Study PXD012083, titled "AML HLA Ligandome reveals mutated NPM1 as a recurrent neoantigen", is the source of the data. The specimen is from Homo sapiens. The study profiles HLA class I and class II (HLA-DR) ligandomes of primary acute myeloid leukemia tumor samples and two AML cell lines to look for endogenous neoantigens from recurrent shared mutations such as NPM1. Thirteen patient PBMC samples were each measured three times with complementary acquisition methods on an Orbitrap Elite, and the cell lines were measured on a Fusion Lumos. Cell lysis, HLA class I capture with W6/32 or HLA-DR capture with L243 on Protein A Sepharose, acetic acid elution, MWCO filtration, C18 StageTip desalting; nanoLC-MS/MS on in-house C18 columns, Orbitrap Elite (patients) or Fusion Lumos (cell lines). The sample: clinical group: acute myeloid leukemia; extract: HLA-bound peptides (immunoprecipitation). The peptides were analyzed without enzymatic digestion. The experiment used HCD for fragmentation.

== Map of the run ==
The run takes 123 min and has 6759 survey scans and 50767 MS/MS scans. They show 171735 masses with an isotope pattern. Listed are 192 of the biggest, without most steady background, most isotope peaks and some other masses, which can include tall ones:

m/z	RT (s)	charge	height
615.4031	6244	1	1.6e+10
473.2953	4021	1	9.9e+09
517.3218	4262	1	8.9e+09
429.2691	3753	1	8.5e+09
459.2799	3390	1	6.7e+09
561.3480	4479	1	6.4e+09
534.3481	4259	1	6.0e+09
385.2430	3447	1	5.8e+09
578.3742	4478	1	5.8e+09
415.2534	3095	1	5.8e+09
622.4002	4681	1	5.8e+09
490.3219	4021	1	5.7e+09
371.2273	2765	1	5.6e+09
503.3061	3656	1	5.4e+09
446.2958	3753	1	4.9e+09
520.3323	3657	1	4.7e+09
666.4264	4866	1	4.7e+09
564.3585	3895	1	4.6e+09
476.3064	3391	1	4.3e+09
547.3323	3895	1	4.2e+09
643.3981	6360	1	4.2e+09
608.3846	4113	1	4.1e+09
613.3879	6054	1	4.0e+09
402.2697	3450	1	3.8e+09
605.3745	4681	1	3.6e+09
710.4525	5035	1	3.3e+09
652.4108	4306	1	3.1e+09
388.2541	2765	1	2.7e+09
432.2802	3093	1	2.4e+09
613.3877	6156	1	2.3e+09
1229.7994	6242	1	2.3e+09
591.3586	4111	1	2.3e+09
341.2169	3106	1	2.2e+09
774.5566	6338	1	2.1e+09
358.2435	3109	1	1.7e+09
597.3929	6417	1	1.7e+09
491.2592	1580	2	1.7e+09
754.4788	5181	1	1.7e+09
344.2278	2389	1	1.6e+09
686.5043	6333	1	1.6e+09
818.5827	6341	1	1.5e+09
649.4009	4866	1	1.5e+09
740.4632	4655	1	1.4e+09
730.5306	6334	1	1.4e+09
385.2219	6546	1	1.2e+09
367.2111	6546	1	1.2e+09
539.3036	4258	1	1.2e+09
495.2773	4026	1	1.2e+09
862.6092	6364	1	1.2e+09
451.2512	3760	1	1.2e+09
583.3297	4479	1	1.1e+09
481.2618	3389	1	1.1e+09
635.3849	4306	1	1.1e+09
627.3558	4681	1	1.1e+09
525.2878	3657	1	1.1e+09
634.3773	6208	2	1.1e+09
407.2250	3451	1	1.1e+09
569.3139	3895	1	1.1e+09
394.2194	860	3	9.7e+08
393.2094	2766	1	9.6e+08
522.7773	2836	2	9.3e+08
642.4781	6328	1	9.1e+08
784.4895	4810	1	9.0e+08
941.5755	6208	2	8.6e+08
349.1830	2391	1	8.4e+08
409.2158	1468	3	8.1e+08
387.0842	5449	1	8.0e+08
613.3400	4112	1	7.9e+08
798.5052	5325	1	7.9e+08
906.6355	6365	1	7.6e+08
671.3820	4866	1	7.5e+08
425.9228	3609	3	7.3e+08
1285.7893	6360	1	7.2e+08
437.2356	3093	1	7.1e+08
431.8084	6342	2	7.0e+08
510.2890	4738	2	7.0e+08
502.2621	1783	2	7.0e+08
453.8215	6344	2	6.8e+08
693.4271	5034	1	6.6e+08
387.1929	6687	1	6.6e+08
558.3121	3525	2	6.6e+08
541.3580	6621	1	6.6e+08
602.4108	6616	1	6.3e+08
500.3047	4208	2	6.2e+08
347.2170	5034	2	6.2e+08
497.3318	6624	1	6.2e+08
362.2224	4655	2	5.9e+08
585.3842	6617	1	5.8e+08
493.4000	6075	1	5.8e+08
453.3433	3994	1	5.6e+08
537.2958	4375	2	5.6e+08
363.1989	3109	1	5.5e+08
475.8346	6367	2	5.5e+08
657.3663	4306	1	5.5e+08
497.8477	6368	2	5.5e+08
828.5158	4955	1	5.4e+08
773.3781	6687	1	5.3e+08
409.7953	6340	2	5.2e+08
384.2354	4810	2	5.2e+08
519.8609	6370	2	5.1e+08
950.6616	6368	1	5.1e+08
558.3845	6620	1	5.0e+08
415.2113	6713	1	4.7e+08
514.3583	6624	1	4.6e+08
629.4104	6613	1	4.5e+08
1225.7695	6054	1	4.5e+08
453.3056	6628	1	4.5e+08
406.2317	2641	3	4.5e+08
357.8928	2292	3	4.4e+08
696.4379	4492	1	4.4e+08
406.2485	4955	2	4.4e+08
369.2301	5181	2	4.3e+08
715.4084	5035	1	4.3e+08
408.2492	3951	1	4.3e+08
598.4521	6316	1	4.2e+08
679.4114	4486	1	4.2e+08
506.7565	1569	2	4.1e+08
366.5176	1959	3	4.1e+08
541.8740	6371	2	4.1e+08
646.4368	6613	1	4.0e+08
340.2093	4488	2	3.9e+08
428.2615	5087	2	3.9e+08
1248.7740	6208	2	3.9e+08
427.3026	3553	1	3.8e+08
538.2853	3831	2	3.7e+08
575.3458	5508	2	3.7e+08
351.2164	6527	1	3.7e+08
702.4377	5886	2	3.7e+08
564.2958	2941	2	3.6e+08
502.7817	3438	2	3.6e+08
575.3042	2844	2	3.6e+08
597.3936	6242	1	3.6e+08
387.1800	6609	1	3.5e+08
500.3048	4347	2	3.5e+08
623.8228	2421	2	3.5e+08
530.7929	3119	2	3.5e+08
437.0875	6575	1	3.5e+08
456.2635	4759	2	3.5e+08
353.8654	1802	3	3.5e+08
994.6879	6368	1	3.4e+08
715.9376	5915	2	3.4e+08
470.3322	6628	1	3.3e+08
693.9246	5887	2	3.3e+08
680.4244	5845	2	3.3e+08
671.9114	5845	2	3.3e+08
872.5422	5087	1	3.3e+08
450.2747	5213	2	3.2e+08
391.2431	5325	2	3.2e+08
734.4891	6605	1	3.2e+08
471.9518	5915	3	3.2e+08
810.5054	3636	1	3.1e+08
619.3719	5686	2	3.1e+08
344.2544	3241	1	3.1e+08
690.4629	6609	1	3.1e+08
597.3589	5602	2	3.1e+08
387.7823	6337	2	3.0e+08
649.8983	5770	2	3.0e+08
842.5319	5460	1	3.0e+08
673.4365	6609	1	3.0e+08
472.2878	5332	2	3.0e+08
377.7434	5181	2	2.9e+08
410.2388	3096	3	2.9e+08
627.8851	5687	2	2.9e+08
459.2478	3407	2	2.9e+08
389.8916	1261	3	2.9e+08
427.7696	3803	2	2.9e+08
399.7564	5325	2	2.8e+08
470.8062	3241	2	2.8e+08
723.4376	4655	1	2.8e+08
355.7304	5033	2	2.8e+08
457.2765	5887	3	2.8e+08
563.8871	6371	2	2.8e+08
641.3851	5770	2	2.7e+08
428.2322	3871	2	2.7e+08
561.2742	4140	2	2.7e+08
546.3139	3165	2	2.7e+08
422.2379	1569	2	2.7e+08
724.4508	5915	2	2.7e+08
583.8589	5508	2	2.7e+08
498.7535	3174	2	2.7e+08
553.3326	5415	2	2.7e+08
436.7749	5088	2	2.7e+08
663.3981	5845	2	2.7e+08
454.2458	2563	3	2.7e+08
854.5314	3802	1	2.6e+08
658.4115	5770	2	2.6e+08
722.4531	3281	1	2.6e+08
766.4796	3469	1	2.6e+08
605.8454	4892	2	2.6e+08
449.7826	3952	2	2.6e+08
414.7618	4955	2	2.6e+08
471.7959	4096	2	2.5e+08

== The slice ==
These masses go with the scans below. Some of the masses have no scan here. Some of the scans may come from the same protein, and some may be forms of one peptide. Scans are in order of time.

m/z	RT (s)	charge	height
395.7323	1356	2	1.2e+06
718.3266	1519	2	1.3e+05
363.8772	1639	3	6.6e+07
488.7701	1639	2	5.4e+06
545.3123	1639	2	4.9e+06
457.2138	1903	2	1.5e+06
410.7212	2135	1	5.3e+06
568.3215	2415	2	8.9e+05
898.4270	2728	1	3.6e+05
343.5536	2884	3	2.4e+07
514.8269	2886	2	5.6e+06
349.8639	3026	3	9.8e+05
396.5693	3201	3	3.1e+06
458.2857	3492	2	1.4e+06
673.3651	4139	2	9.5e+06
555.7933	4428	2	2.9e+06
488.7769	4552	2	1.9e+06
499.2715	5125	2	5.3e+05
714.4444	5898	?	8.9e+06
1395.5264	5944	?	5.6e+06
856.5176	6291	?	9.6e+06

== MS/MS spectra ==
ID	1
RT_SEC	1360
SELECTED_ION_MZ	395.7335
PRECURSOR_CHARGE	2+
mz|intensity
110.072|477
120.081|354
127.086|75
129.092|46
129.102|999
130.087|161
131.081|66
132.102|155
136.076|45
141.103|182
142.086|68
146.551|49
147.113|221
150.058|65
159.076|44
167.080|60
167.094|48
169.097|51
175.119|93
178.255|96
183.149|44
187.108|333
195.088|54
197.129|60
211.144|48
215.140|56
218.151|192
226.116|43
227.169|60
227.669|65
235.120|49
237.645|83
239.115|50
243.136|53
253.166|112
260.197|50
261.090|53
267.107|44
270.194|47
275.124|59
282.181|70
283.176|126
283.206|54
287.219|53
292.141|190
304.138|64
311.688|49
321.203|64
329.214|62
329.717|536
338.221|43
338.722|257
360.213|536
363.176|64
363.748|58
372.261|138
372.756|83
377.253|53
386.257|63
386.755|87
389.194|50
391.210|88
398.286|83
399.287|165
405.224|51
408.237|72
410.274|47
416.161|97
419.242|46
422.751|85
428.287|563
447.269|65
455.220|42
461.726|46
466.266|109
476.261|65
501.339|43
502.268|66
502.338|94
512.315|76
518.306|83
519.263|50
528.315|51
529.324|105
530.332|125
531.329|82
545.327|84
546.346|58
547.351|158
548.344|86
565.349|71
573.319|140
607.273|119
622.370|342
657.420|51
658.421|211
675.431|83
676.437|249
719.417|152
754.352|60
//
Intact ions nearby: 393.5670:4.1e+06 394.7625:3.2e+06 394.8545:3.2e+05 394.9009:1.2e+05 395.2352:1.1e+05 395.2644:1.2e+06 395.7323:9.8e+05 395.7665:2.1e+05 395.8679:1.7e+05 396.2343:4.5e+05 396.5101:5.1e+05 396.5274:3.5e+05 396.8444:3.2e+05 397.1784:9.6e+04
Peak labels:
y1 147.113
y2 218.151
y4 428.287
y5 565.349
y5^2 283.176
y6 622.370
y6^2 311.688
y7 719.417
y7^2 360.213
b2 169.097
b3 226.116
b4 363.176
b6 573.319
y1-18 129.102
y1-17 130.087
y4-18 410.274
a2 141.103
int(PLA) 282.181
int(PGH) 292.141
int(PGHP) 389.194
int(GHPL) 405.224
int(HPLA) 419.242
imm. H 110.072
Hits:
  APGHPLAK (fairly confident)
From: Choline/ethanolamine transporter FLVCR1 (FLVCR1, Q9Y5Y0)

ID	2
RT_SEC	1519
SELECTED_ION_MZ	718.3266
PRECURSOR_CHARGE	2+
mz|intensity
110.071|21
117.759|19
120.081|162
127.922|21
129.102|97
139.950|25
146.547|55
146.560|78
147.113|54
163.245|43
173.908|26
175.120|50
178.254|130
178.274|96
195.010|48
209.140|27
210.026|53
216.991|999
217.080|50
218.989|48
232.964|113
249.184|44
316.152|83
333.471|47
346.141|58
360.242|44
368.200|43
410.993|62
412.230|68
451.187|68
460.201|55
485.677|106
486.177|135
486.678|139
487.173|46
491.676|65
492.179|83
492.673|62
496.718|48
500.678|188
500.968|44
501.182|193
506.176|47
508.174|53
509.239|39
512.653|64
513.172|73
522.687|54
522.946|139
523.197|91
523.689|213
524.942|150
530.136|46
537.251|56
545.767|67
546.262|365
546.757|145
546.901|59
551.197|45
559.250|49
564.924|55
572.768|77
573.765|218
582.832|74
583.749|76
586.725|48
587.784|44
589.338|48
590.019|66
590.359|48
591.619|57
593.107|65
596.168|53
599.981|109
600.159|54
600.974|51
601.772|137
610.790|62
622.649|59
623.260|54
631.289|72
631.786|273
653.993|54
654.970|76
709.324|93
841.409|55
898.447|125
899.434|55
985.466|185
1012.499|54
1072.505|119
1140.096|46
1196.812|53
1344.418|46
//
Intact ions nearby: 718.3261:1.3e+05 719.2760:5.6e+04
Peak labels:
y1 147.113
y3 412.230
y7 841.409
y8 898.447
y9 985.466
y10 1072.505
b2 217.080
b4 451.187
y1-18 129.102
y11-17^2 601.772
b3-18 346.141
precursor-18^2 709.324
imm. H 110.071
imm. F 120.081
Hits:
  ESFSSGSQDVHQK (fairly confident)
From: CREB-regulated transcription coactivator 1 (CRTC1, Q6UUV9)

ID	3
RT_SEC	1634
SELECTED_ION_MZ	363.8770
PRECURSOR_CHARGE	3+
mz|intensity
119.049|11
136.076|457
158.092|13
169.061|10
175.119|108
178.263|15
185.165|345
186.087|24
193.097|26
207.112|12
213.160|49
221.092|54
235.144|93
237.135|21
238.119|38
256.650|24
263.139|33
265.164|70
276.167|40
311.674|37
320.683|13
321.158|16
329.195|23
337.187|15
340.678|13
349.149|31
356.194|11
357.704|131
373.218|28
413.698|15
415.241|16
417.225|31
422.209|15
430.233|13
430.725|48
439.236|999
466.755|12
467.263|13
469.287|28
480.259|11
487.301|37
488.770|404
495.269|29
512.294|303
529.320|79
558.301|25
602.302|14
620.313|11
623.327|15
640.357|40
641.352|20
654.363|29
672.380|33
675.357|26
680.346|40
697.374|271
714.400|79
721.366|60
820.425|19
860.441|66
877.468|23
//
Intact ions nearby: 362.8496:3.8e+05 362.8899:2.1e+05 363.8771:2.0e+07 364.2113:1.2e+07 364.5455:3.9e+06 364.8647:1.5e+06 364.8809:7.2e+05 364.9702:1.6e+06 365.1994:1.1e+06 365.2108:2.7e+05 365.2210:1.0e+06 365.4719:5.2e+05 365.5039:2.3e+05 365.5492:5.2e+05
Peak labels:
y1 175.119
y2 276.167
y4 529.320
y4^2 265.164
y5^2 329.195
y6 714.400
y6^2 357.704
y7 877.468
y7^2 439.236
y8^2 488.770
b2 213.160
y1-17 158.092
y4-17 512.294
y4-17^2 256.650
y5-17^2 320.683
y6-17 697.374
y7-17 860.441
y7-18^2 430.233
y7-17^2 430.725
y8-17^2 480.259
a2 185.165
int(GQ) 186.087
int(YG-28) 193.097
int(YG) 221.092
int(VY-28) 235.144
int(VY) 263.139
int(YGQ) 349.149
imm. Y 136.076
Hits:
  IVYGQPRTR (confident)
From: Serine palmitoyltransferase 2 (SPTLC2, O15270)

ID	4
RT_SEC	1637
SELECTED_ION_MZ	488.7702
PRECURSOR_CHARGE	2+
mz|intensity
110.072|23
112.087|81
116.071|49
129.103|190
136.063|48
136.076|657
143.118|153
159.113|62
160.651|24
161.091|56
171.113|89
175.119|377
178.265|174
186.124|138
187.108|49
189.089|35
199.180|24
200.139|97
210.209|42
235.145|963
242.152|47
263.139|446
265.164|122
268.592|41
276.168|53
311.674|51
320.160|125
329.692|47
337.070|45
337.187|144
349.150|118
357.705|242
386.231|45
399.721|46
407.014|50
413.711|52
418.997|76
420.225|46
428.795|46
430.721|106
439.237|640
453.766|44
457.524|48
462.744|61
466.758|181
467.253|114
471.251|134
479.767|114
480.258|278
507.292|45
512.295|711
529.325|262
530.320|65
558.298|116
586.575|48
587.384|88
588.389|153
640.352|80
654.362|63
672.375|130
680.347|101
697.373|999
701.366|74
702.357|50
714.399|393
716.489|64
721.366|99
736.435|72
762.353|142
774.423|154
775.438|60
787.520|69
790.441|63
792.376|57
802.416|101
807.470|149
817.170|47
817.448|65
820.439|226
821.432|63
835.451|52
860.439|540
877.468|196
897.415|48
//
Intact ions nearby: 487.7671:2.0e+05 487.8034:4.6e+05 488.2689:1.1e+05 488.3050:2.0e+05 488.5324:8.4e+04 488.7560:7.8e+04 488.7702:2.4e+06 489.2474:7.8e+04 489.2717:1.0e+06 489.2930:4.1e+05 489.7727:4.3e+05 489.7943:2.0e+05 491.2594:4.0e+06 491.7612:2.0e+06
Relative to scan 3, this peptide measures about 113.08 Da lighter. Recurring here: scan 3's y1, y2, y4, y4^2, y6, y6^2, y7 and y7^2.
Peak labels:
y1 175.119
y2 276.168
y4 529.325
y4^2 265.164
y6 714.399
y6^2 357.705
y7 877.468
y7^2 439.237
b2 263.139
b3 320.160
b6 701.366
b7 802.416
y4-17 512.295
y5-17 640.352
y6-17 697.373
y7-17 860.439
y7-17^2 430.721
a2 235.145
a7 774.423
precursor-18^2 479.767
precursor-17^2 480.258
int(YGQ) 349.150
imm. R-17 112.087
imm. Y 136.076
Hits:
  VYGQPRTR (confident)
From: Serine palmitoyltransferase 2 (SPTLC2, O15270)

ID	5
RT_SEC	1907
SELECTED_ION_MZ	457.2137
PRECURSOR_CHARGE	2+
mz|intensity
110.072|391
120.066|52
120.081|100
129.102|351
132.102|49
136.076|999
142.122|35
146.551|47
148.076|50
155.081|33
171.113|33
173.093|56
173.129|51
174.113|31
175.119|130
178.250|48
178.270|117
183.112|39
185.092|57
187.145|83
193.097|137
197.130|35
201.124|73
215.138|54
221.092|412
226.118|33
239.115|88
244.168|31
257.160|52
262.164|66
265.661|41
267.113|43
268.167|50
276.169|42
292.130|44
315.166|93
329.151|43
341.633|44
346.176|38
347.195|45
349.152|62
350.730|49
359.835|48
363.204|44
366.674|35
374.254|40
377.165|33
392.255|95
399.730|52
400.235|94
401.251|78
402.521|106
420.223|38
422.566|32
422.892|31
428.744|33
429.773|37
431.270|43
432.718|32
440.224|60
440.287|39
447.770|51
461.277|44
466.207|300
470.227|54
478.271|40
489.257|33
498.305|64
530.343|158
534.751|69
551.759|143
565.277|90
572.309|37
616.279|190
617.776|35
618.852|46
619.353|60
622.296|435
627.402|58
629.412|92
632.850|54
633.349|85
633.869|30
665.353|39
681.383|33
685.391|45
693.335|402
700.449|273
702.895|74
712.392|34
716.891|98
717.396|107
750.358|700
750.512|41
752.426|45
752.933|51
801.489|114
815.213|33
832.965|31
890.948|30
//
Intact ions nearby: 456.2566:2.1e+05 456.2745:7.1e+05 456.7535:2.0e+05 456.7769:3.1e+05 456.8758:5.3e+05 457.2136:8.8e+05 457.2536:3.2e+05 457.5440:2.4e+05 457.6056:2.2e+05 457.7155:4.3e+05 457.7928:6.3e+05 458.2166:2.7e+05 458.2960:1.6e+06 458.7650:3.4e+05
Peak labels:
y1 175.119
y2 276.169
y3 363.204
y4 466.207
y5 565.277
y6 622.296
y7 693.335
y8 750.358
b2 221.092
b3 292.130
b4 349.152
y3-17 346.176
y8-18^2 366.674
a2 193.097
imm. Y 136.076
Hits:
  YGAGVCSTR (confident)
From: Serine palmitoyltransferase 2 (SPTLC2, O15270)

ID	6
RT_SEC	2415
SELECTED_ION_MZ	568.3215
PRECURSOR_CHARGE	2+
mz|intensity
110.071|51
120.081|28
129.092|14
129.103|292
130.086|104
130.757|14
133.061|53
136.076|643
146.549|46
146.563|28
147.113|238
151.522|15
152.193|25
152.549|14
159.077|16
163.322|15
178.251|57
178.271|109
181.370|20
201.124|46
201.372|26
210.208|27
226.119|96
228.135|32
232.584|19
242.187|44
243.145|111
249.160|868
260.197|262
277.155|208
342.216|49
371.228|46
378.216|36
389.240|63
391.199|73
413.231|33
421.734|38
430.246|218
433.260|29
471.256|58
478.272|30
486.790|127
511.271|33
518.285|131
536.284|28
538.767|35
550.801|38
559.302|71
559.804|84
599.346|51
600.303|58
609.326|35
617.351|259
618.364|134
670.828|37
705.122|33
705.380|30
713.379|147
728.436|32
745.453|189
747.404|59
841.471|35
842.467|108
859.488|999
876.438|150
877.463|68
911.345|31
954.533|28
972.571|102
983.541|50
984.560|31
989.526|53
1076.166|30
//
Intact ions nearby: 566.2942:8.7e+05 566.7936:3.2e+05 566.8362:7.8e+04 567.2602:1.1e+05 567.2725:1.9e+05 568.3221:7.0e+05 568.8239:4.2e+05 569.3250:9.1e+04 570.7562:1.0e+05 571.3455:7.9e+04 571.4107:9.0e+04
Peak labels:
y1 147.113
y2 260.197
y3 389.240
y4 518.285
y5 617.351
y6 745.453
y7 859.488
y7^2 430.246
y8 972.571
y8^2 486.790
b2 277.155
b3 391.199
b5 618.364
b6 747.404
b7 876.438
b8 989.526
y1-18 129.103
y1-17 130.086
y2-18 242.187
y3-18 371.228
y5-18 599.346
y7-18 841.471
y7-17 842.467
y7-17^2 421.734
y8-17^2 478.272
a2 249.160
precursor-17^2 559.804
int(IN) 228.135
int(NK) 243.145
int(NKV) 342.216
int(NKVE) 471.256
imm. Y 136.076
Hits:
  YINKVEELK (confident)
From: Acyl-CoA-binding protein (DBI, P07108)

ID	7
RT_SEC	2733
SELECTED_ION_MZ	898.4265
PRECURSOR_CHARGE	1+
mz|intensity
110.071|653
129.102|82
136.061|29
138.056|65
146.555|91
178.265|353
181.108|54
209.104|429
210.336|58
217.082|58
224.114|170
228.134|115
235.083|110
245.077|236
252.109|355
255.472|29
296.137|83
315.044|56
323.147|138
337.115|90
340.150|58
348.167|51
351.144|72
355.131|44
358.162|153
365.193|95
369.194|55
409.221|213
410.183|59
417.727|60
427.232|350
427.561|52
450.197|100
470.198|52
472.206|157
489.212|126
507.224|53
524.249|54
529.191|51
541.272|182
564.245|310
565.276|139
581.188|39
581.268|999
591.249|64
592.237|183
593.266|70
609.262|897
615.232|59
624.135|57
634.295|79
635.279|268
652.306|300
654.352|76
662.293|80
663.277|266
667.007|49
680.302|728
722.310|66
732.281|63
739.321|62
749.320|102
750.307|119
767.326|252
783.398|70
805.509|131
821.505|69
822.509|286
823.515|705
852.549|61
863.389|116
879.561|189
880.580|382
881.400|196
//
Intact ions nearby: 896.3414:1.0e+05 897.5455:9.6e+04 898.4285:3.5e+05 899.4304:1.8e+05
Peak labels:
y4 427.232
y5 541.272
y6 654.352
y7 783.398
b2 245.077
b3 358.162
b4 472.206
b5 609.262
b6 680.302
b7 767.326
y4-18 409.221
y5-17 524.249
b5-18 591.249
b5-17 592.237
b6-18 662.293
b6-17 663.277
b7-18 749.320
b7-17 750.307
a2 217.082
a5 581.268
a6 652.306
precursor-17 881.400
int(HAS) 296.137
int(NHA) 323.147
int(LNH) 365.193
imm. H 110.071
Hits:
  DELNHASL (fairly confident)
From: Serine palmitoyltransferase 2 (SPTLC2, O15270) (or a close relative)

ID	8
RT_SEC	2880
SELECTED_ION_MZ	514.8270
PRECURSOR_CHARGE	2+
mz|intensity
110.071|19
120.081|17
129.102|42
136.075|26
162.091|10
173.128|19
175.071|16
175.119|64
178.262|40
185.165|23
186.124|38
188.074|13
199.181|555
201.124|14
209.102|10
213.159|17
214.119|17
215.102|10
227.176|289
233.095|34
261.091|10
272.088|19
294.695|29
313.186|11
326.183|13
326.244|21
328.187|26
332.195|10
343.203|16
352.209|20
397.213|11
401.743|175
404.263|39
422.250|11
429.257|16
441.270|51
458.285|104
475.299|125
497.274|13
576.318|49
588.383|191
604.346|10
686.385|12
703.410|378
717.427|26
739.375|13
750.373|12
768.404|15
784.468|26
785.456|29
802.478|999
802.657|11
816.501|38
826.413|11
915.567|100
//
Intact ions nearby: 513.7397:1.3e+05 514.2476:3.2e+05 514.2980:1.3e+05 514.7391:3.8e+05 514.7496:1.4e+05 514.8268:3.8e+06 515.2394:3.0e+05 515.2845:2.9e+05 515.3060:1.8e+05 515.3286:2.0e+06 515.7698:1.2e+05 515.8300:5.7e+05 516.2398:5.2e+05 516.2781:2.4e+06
Peak labels:
y1 175.119
y3 404.263
y4 475.299
y5 588.383
y5^2 294.695
y6 703.410
y6^2 352.209
y7 802.478
y7^2 401.743
y8 915.567
y8^2 458.285
b2 227.176
b3 326.244
b4 441.270
y6-17 686.385
y6-18^2 343.203
y7-18 784.468
y7-17 785.456
a2 199.181
int(IV-28) 185.165
int(IV) 213.159
int(VD) 215.102
int(IVD) 328.187
Hits:
  IIVDIATKR (confident)
From: Kinetochore-associated protein NSL1 homolog (NSL1, Q96IY1)

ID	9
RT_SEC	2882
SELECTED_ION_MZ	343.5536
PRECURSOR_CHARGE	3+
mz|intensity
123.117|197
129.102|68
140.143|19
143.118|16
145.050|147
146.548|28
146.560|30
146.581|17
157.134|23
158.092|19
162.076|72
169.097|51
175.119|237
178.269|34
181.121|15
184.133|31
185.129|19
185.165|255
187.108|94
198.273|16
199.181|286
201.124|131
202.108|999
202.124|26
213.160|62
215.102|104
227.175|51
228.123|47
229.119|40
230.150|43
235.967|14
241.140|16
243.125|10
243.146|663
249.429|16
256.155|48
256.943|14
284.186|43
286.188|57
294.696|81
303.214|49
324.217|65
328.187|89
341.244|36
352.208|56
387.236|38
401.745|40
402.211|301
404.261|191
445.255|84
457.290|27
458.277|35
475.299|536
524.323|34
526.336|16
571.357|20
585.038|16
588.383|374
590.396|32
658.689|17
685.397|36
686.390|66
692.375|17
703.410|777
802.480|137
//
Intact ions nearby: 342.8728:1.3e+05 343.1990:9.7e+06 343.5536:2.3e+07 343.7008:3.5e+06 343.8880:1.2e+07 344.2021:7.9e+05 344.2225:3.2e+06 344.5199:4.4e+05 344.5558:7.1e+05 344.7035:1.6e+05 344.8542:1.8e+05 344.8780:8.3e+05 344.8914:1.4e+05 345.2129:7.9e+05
Same neutral mass as scan 8, in a different charge state and at about the same time. Recurring here: scan 8's y3, y4, y5, y5^2, y6, y6^2, y7 and y7^2.
Peak labels:
y1 175.119
y2 303.214
y3 404.261
y4 475.299
y5 588.383
y5^2 294.696
y6 703.410
y6^2 352.208
y7 802.480
y7^2 401.745
b2 227.175
y1-17 158.092
y2-17 286.188
y3-17 387.236
y4-18 457.290
y5-17 571.357
y6-18 685.397
y6-17 686.390
a2 199.181
int(IA-28) 157.134
int(IA) 185.129
int(IV-28) 185.165
int(VD-28) 187.108
int(DI-28) 201.124
int(IV) 213.160
int(VD) 215.102
int(DI) 229.119
int(TK) 230.150
int(IVD) 328.187
Hits:
  IIVDIATKR (confident)
From: Kinetochore-associated protein NSL1 homolog (NSL1, Q96IY1)

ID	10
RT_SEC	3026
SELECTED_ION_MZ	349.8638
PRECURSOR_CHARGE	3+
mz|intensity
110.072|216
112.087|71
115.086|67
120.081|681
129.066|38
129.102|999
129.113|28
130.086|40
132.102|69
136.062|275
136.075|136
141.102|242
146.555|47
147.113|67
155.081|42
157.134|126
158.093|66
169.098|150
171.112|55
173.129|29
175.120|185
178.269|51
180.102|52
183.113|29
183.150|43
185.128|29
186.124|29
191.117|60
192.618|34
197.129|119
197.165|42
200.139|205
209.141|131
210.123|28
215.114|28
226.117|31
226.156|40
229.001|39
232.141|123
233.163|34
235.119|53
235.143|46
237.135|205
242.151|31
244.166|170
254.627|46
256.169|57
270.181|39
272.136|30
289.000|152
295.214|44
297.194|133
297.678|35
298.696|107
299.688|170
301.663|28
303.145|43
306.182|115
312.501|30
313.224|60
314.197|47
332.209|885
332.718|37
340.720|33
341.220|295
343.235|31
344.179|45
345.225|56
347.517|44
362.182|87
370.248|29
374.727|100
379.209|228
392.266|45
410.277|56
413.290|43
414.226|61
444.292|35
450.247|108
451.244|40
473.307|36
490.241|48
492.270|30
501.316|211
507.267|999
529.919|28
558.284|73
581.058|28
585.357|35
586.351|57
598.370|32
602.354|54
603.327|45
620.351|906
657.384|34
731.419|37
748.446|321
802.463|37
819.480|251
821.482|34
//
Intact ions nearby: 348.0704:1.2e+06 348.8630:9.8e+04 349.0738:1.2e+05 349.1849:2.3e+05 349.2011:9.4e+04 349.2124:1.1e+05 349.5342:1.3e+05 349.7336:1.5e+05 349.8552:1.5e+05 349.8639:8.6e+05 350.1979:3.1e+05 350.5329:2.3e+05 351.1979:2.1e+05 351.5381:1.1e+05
Peak labels:
y1 175.120
y2 232.141
y3 379.209
y4 450.247
y5 507.267
y6 620.351
y7 748.446
y7^2 374.727
y8 819.480
y9^3 306.182
y1-17 158.093
y2-17 215.114
y3-17 362.182
y5-17 490.241
y6-17 603.327
y7-17 731.419
y8-17 802.463
int(IGA) 242.151
int(PAK) 297.194
int(AKI) 313.224
int(AKIG) 370.248
int(PAKI) 410.277
imm. R-17 112.087
imm. F 120.081
imm. R 129.113
Hits:
  MPAKIGAFGR (confident)
From: Serine palmitoyltransferase 2 (SPTLC2, O15270)

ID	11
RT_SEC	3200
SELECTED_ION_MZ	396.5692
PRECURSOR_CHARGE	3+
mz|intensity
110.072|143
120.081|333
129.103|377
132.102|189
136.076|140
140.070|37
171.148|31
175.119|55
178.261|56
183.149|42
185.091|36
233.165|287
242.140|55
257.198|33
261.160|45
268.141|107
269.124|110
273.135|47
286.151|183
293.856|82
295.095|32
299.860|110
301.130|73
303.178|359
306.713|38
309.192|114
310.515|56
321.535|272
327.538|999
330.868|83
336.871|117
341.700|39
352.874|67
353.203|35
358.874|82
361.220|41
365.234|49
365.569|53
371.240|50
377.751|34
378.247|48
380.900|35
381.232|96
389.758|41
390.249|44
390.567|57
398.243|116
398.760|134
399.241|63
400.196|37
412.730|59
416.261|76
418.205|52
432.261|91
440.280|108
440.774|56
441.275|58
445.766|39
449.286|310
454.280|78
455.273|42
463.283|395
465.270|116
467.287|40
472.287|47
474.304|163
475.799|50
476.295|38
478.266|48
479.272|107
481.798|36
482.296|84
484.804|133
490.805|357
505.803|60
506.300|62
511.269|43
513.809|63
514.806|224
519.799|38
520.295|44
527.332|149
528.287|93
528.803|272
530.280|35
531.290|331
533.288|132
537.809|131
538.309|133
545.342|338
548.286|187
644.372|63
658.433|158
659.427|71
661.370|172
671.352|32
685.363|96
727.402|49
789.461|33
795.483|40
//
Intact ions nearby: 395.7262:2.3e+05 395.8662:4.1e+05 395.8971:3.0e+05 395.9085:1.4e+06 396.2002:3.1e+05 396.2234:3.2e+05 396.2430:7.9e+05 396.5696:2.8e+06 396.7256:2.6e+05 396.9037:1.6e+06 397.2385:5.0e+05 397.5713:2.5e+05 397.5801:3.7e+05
Peak labels:
y1 132.102
y4 548.286
y5 661.370
y6 789.461
b2 286.151
b4 527.332
b6^2 398.760
b7^2 463.283
b8^2 528.803
y4-18 530.280
b2-18 268.141
b2-17 269.124
b6-18^2 389.758
b6-17^2 390.249
b7-18^2 454.280
b8-18^2 519.799
b8-17^2 520.295
a3 371.240
precursor-18^3 390.567
Hits:
  ERIKIREMI (confident)
From: Glucose-induced degradation protein 8 homolog (GID8, Q9NWU2)

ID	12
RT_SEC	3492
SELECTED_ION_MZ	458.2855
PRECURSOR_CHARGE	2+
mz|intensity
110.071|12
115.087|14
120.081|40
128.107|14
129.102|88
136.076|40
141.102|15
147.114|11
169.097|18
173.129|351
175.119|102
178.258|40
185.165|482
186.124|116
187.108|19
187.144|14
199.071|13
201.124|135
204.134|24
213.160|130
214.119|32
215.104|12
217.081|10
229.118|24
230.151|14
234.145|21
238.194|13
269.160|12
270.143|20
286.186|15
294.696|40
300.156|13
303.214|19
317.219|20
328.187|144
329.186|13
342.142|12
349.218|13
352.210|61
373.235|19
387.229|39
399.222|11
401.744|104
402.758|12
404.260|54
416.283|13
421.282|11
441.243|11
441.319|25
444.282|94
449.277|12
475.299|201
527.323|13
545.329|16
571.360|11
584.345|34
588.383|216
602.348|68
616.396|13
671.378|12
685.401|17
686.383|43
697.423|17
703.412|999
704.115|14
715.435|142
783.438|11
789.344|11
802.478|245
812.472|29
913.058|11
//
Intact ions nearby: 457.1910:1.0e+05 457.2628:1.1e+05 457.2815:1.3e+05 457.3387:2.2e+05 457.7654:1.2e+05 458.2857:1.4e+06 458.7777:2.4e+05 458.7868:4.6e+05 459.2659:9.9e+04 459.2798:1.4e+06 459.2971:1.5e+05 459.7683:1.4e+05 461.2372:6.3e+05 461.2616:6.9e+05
Relative to scan 9, this peptide measures about 113.08 Da lighter. Shared peaks include that scan's y3, y4, y5, y5^2, y6, y6^2, y7 and y7^2.
Peak labels:
y1 175.119
y2 303.214
y3 404.260
y4 475.299
y5 588.383
y5^2 294.696
y6 703.412
y6^2 352.210
y7 802.478
y7^2 401.744
b2 213.160
b3 328.187
y2-17 286.186
y5-17 571.360
y6-18 685.401
y6-17 686.383
a2 185.165
precursor-18^2 449.277
int(VD-28) 187.108
int(DI-28) 201.124
int(VD) 215.104
int(DI) 229.118
int(TK) 230.151
int(DIA) 300.156
int(VDIA) 399.222
Hits:
  IVDIATKR (confident)
From: Kinetochore-associated protein NSL1 homolog (NSL1, Q96IY1)

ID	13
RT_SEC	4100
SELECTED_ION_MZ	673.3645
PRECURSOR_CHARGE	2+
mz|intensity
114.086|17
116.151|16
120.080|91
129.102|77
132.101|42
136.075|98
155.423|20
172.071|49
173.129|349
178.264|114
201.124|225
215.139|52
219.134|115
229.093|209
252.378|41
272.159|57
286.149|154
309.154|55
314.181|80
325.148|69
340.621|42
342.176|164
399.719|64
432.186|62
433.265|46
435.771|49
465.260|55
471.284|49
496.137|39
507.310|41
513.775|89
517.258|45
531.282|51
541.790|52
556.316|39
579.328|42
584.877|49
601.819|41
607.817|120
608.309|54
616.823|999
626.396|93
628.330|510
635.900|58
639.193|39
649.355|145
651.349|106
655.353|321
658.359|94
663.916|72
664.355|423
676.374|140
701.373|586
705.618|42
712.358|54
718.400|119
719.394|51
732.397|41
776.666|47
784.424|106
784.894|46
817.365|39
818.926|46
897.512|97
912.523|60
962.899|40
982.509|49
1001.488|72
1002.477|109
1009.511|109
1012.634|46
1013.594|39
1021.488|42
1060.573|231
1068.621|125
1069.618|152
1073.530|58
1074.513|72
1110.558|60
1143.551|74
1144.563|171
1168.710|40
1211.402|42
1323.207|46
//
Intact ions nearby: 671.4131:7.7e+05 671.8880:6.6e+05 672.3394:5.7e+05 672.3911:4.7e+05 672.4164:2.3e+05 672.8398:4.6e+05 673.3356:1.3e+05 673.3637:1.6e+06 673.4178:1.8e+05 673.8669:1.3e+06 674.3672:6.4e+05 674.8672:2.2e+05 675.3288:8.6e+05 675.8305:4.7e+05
Peak labels:
y1 132.101
y2 219.134
y5 531.282
y6 628.330
y7 784.424
y8 897.512
y9 1060.573
b2 286.149
b5 718.400
b8^2 513.775
b10^2 607.817
y2-18 201.124
b3-17 432.186
b5-17 701.373
b6-17^2 399.719
b8-17 1009.511
b9-17 1110.558
precursor-18^2 664.355
int(PPN) 309.154
imm. Y 136.075
Hits:
  [+42.0106]-SRYLRPPNTSL (confident)
From: Serine/arginine-rich splicing factor 10 (SRSF10, O75494)

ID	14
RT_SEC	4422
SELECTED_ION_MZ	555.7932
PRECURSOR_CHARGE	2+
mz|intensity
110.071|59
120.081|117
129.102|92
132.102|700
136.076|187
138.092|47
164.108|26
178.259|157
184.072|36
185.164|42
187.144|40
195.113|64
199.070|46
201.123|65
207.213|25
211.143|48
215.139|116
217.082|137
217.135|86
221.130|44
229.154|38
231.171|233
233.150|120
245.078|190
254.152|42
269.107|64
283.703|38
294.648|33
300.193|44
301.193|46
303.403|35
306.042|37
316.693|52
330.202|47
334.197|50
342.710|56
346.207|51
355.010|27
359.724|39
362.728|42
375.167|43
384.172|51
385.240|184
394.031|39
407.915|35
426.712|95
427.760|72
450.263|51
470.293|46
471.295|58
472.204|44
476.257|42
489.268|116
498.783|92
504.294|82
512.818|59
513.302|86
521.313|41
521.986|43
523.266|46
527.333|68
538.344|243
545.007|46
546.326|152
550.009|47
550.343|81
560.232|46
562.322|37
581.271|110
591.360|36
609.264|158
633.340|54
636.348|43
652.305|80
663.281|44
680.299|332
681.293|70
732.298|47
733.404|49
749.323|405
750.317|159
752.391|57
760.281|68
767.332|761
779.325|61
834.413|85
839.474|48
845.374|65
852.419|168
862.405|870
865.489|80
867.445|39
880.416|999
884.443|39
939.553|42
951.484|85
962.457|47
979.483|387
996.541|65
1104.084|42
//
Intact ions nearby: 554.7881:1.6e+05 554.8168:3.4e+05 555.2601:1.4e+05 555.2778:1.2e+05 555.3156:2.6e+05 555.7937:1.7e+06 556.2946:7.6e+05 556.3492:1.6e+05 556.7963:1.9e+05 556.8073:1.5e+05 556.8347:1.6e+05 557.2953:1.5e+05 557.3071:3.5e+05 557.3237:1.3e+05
Relative to scan 7, this peptide measures about 212.15 Da heavier. The peaks in common include that scan's b2, b4, b5, b6 and b7.
Peak labels:
y1 132.102
y2 231.171
b2 245.078
b4 472.204
b5 609.264
b6 680.299
b7 767.332
b7^2 384.172
b8 880.416
b9 979.483
b7-18 749.323
b7-18^2 375.167
b8-18 862.405
b9-17 962.457
a2 217.082
a5 581.271
a6 652.305
a8 852.419
a9 951.484
int(SL) 201.123
int(SLV) 300.193
imm. H 110.071
Hits:
  DELNHASLVL (confident)
From: Serine palmitoyltransferase 2 (SPTLC2, O15270)

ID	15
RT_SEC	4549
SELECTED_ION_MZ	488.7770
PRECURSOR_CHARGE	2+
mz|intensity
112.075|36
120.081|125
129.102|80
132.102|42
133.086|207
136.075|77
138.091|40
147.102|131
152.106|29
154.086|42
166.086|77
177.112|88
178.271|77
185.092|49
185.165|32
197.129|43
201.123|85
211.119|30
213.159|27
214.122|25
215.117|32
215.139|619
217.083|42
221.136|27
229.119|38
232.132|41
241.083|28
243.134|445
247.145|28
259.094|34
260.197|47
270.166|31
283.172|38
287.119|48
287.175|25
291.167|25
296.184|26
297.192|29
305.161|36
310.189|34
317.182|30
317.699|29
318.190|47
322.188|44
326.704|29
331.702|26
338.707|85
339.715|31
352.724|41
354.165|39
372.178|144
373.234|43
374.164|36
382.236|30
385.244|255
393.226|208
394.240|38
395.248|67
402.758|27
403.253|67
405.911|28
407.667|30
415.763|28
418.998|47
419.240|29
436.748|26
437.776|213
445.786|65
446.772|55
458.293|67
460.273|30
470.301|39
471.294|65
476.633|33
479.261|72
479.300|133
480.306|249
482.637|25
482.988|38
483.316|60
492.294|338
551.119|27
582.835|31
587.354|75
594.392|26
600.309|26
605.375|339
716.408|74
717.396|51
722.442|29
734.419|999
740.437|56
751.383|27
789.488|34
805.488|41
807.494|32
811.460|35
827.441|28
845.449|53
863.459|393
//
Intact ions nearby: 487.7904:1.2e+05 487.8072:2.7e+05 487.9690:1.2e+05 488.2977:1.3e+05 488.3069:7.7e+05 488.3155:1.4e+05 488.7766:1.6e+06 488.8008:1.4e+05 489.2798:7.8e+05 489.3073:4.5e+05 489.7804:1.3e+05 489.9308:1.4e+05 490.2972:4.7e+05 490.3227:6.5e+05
Peak labels:
y1 166.086
y2 322.188
y3 393.226
y4 492.294
y5 605.375
y6 734.419
y7 863.459
b2 243.134
b3 372.178
b7 811.460
y2-17 305.161
y6-18 716.408
y6-17 717.396
y7-18 845.449
b3-18 354.165
a2 215.139
int(LV-28) 185.165
int(LV) 213.159
int(EE-18) 241.083
int(EE) 259.094
imm. F 120.081
Hits:
  LEELVARF (confident)
From: Serine palmitoyltransferase 2 (SPTLC2, O15270)

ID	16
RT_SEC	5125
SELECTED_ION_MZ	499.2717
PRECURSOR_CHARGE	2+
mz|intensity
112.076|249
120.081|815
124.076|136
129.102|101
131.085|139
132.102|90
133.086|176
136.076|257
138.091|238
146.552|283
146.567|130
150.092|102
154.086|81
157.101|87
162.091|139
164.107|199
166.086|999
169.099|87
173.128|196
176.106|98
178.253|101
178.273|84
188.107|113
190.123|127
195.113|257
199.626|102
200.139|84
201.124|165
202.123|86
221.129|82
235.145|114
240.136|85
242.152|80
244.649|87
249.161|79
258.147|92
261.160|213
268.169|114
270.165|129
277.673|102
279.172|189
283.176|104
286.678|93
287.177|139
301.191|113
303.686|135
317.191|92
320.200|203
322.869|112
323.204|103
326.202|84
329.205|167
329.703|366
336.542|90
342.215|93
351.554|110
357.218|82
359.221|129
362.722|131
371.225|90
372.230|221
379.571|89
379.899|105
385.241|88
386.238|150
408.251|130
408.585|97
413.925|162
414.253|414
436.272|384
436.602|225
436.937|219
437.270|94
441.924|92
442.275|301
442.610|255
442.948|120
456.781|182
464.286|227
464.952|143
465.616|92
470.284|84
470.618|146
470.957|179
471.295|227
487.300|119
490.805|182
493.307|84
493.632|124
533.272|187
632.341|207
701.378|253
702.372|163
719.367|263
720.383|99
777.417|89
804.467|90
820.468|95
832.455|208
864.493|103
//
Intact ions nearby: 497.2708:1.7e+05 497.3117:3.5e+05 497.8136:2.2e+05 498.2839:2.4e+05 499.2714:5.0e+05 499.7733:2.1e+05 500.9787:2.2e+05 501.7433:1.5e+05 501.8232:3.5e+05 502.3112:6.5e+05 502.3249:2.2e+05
Peak labels:
y1 166.086
y2 279.172
b2 258.147
b4 533.272
b5 632.341
b6 719.367
b7 832.455
y2-18 261.160
b2-18 240.136
a7 804.467
imm. F 120.081
Hits:
  KEFQVSLF (fairly confident)
From: Cullin-4A (CUL4A, Q13619)

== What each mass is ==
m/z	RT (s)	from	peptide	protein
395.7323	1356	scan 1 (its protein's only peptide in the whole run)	APGHPLAK	FLVCR1 (rests on one peptide)
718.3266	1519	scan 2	ESFSSGSQDVHQK	CRTC1
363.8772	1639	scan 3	IVYGQPRTR	SPTLC2
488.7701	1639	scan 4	VYGQPRTR	SPTLC2
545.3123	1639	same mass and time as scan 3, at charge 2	IVYGQPRTR	SPTLC2
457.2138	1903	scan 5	YGAGVCSTR	SPTLC2
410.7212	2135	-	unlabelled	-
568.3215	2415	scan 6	YINKVEELK	DBI
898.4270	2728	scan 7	DELNHASL	SPTLC2 (or a close relative)
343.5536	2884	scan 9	IIVDIATKR	NSL1
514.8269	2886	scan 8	IIVDIATKR	NSL1
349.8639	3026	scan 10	MPAKIGAFGR	SPTLC2
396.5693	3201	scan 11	ERIKIREMI	GID8
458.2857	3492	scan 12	IVDIATKR	NSL1
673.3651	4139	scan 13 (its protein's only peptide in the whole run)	[+42.0106]-SRYLRPPNTSL	SRSF10 (rests on one peptide)
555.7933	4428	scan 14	DELNHASLVL	SPTLC2
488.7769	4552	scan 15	LEELVARF	SPTLC2
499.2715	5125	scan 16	KEFQVSLF	CUL4A
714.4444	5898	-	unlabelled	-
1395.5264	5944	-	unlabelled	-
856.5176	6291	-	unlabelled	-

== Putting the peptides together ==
- Scans 3, 4, 5, 7, 10, 14 and 15: 7 peptides of Serine palmitoyltransferase 2 (SPTLC2, O15270). These scans cover residues 199-207, 219-226, 259-268, 296-304 and 475-484 of its 562 residues. 1 of the peptides could also come from a close relative.
- Scans 8, 9 and 12: 2 peptides of Kinetochore-associated protein NSL1 homolog (NSL1, Q96IY1). These scans cover residues 118-126 of its 281 residues.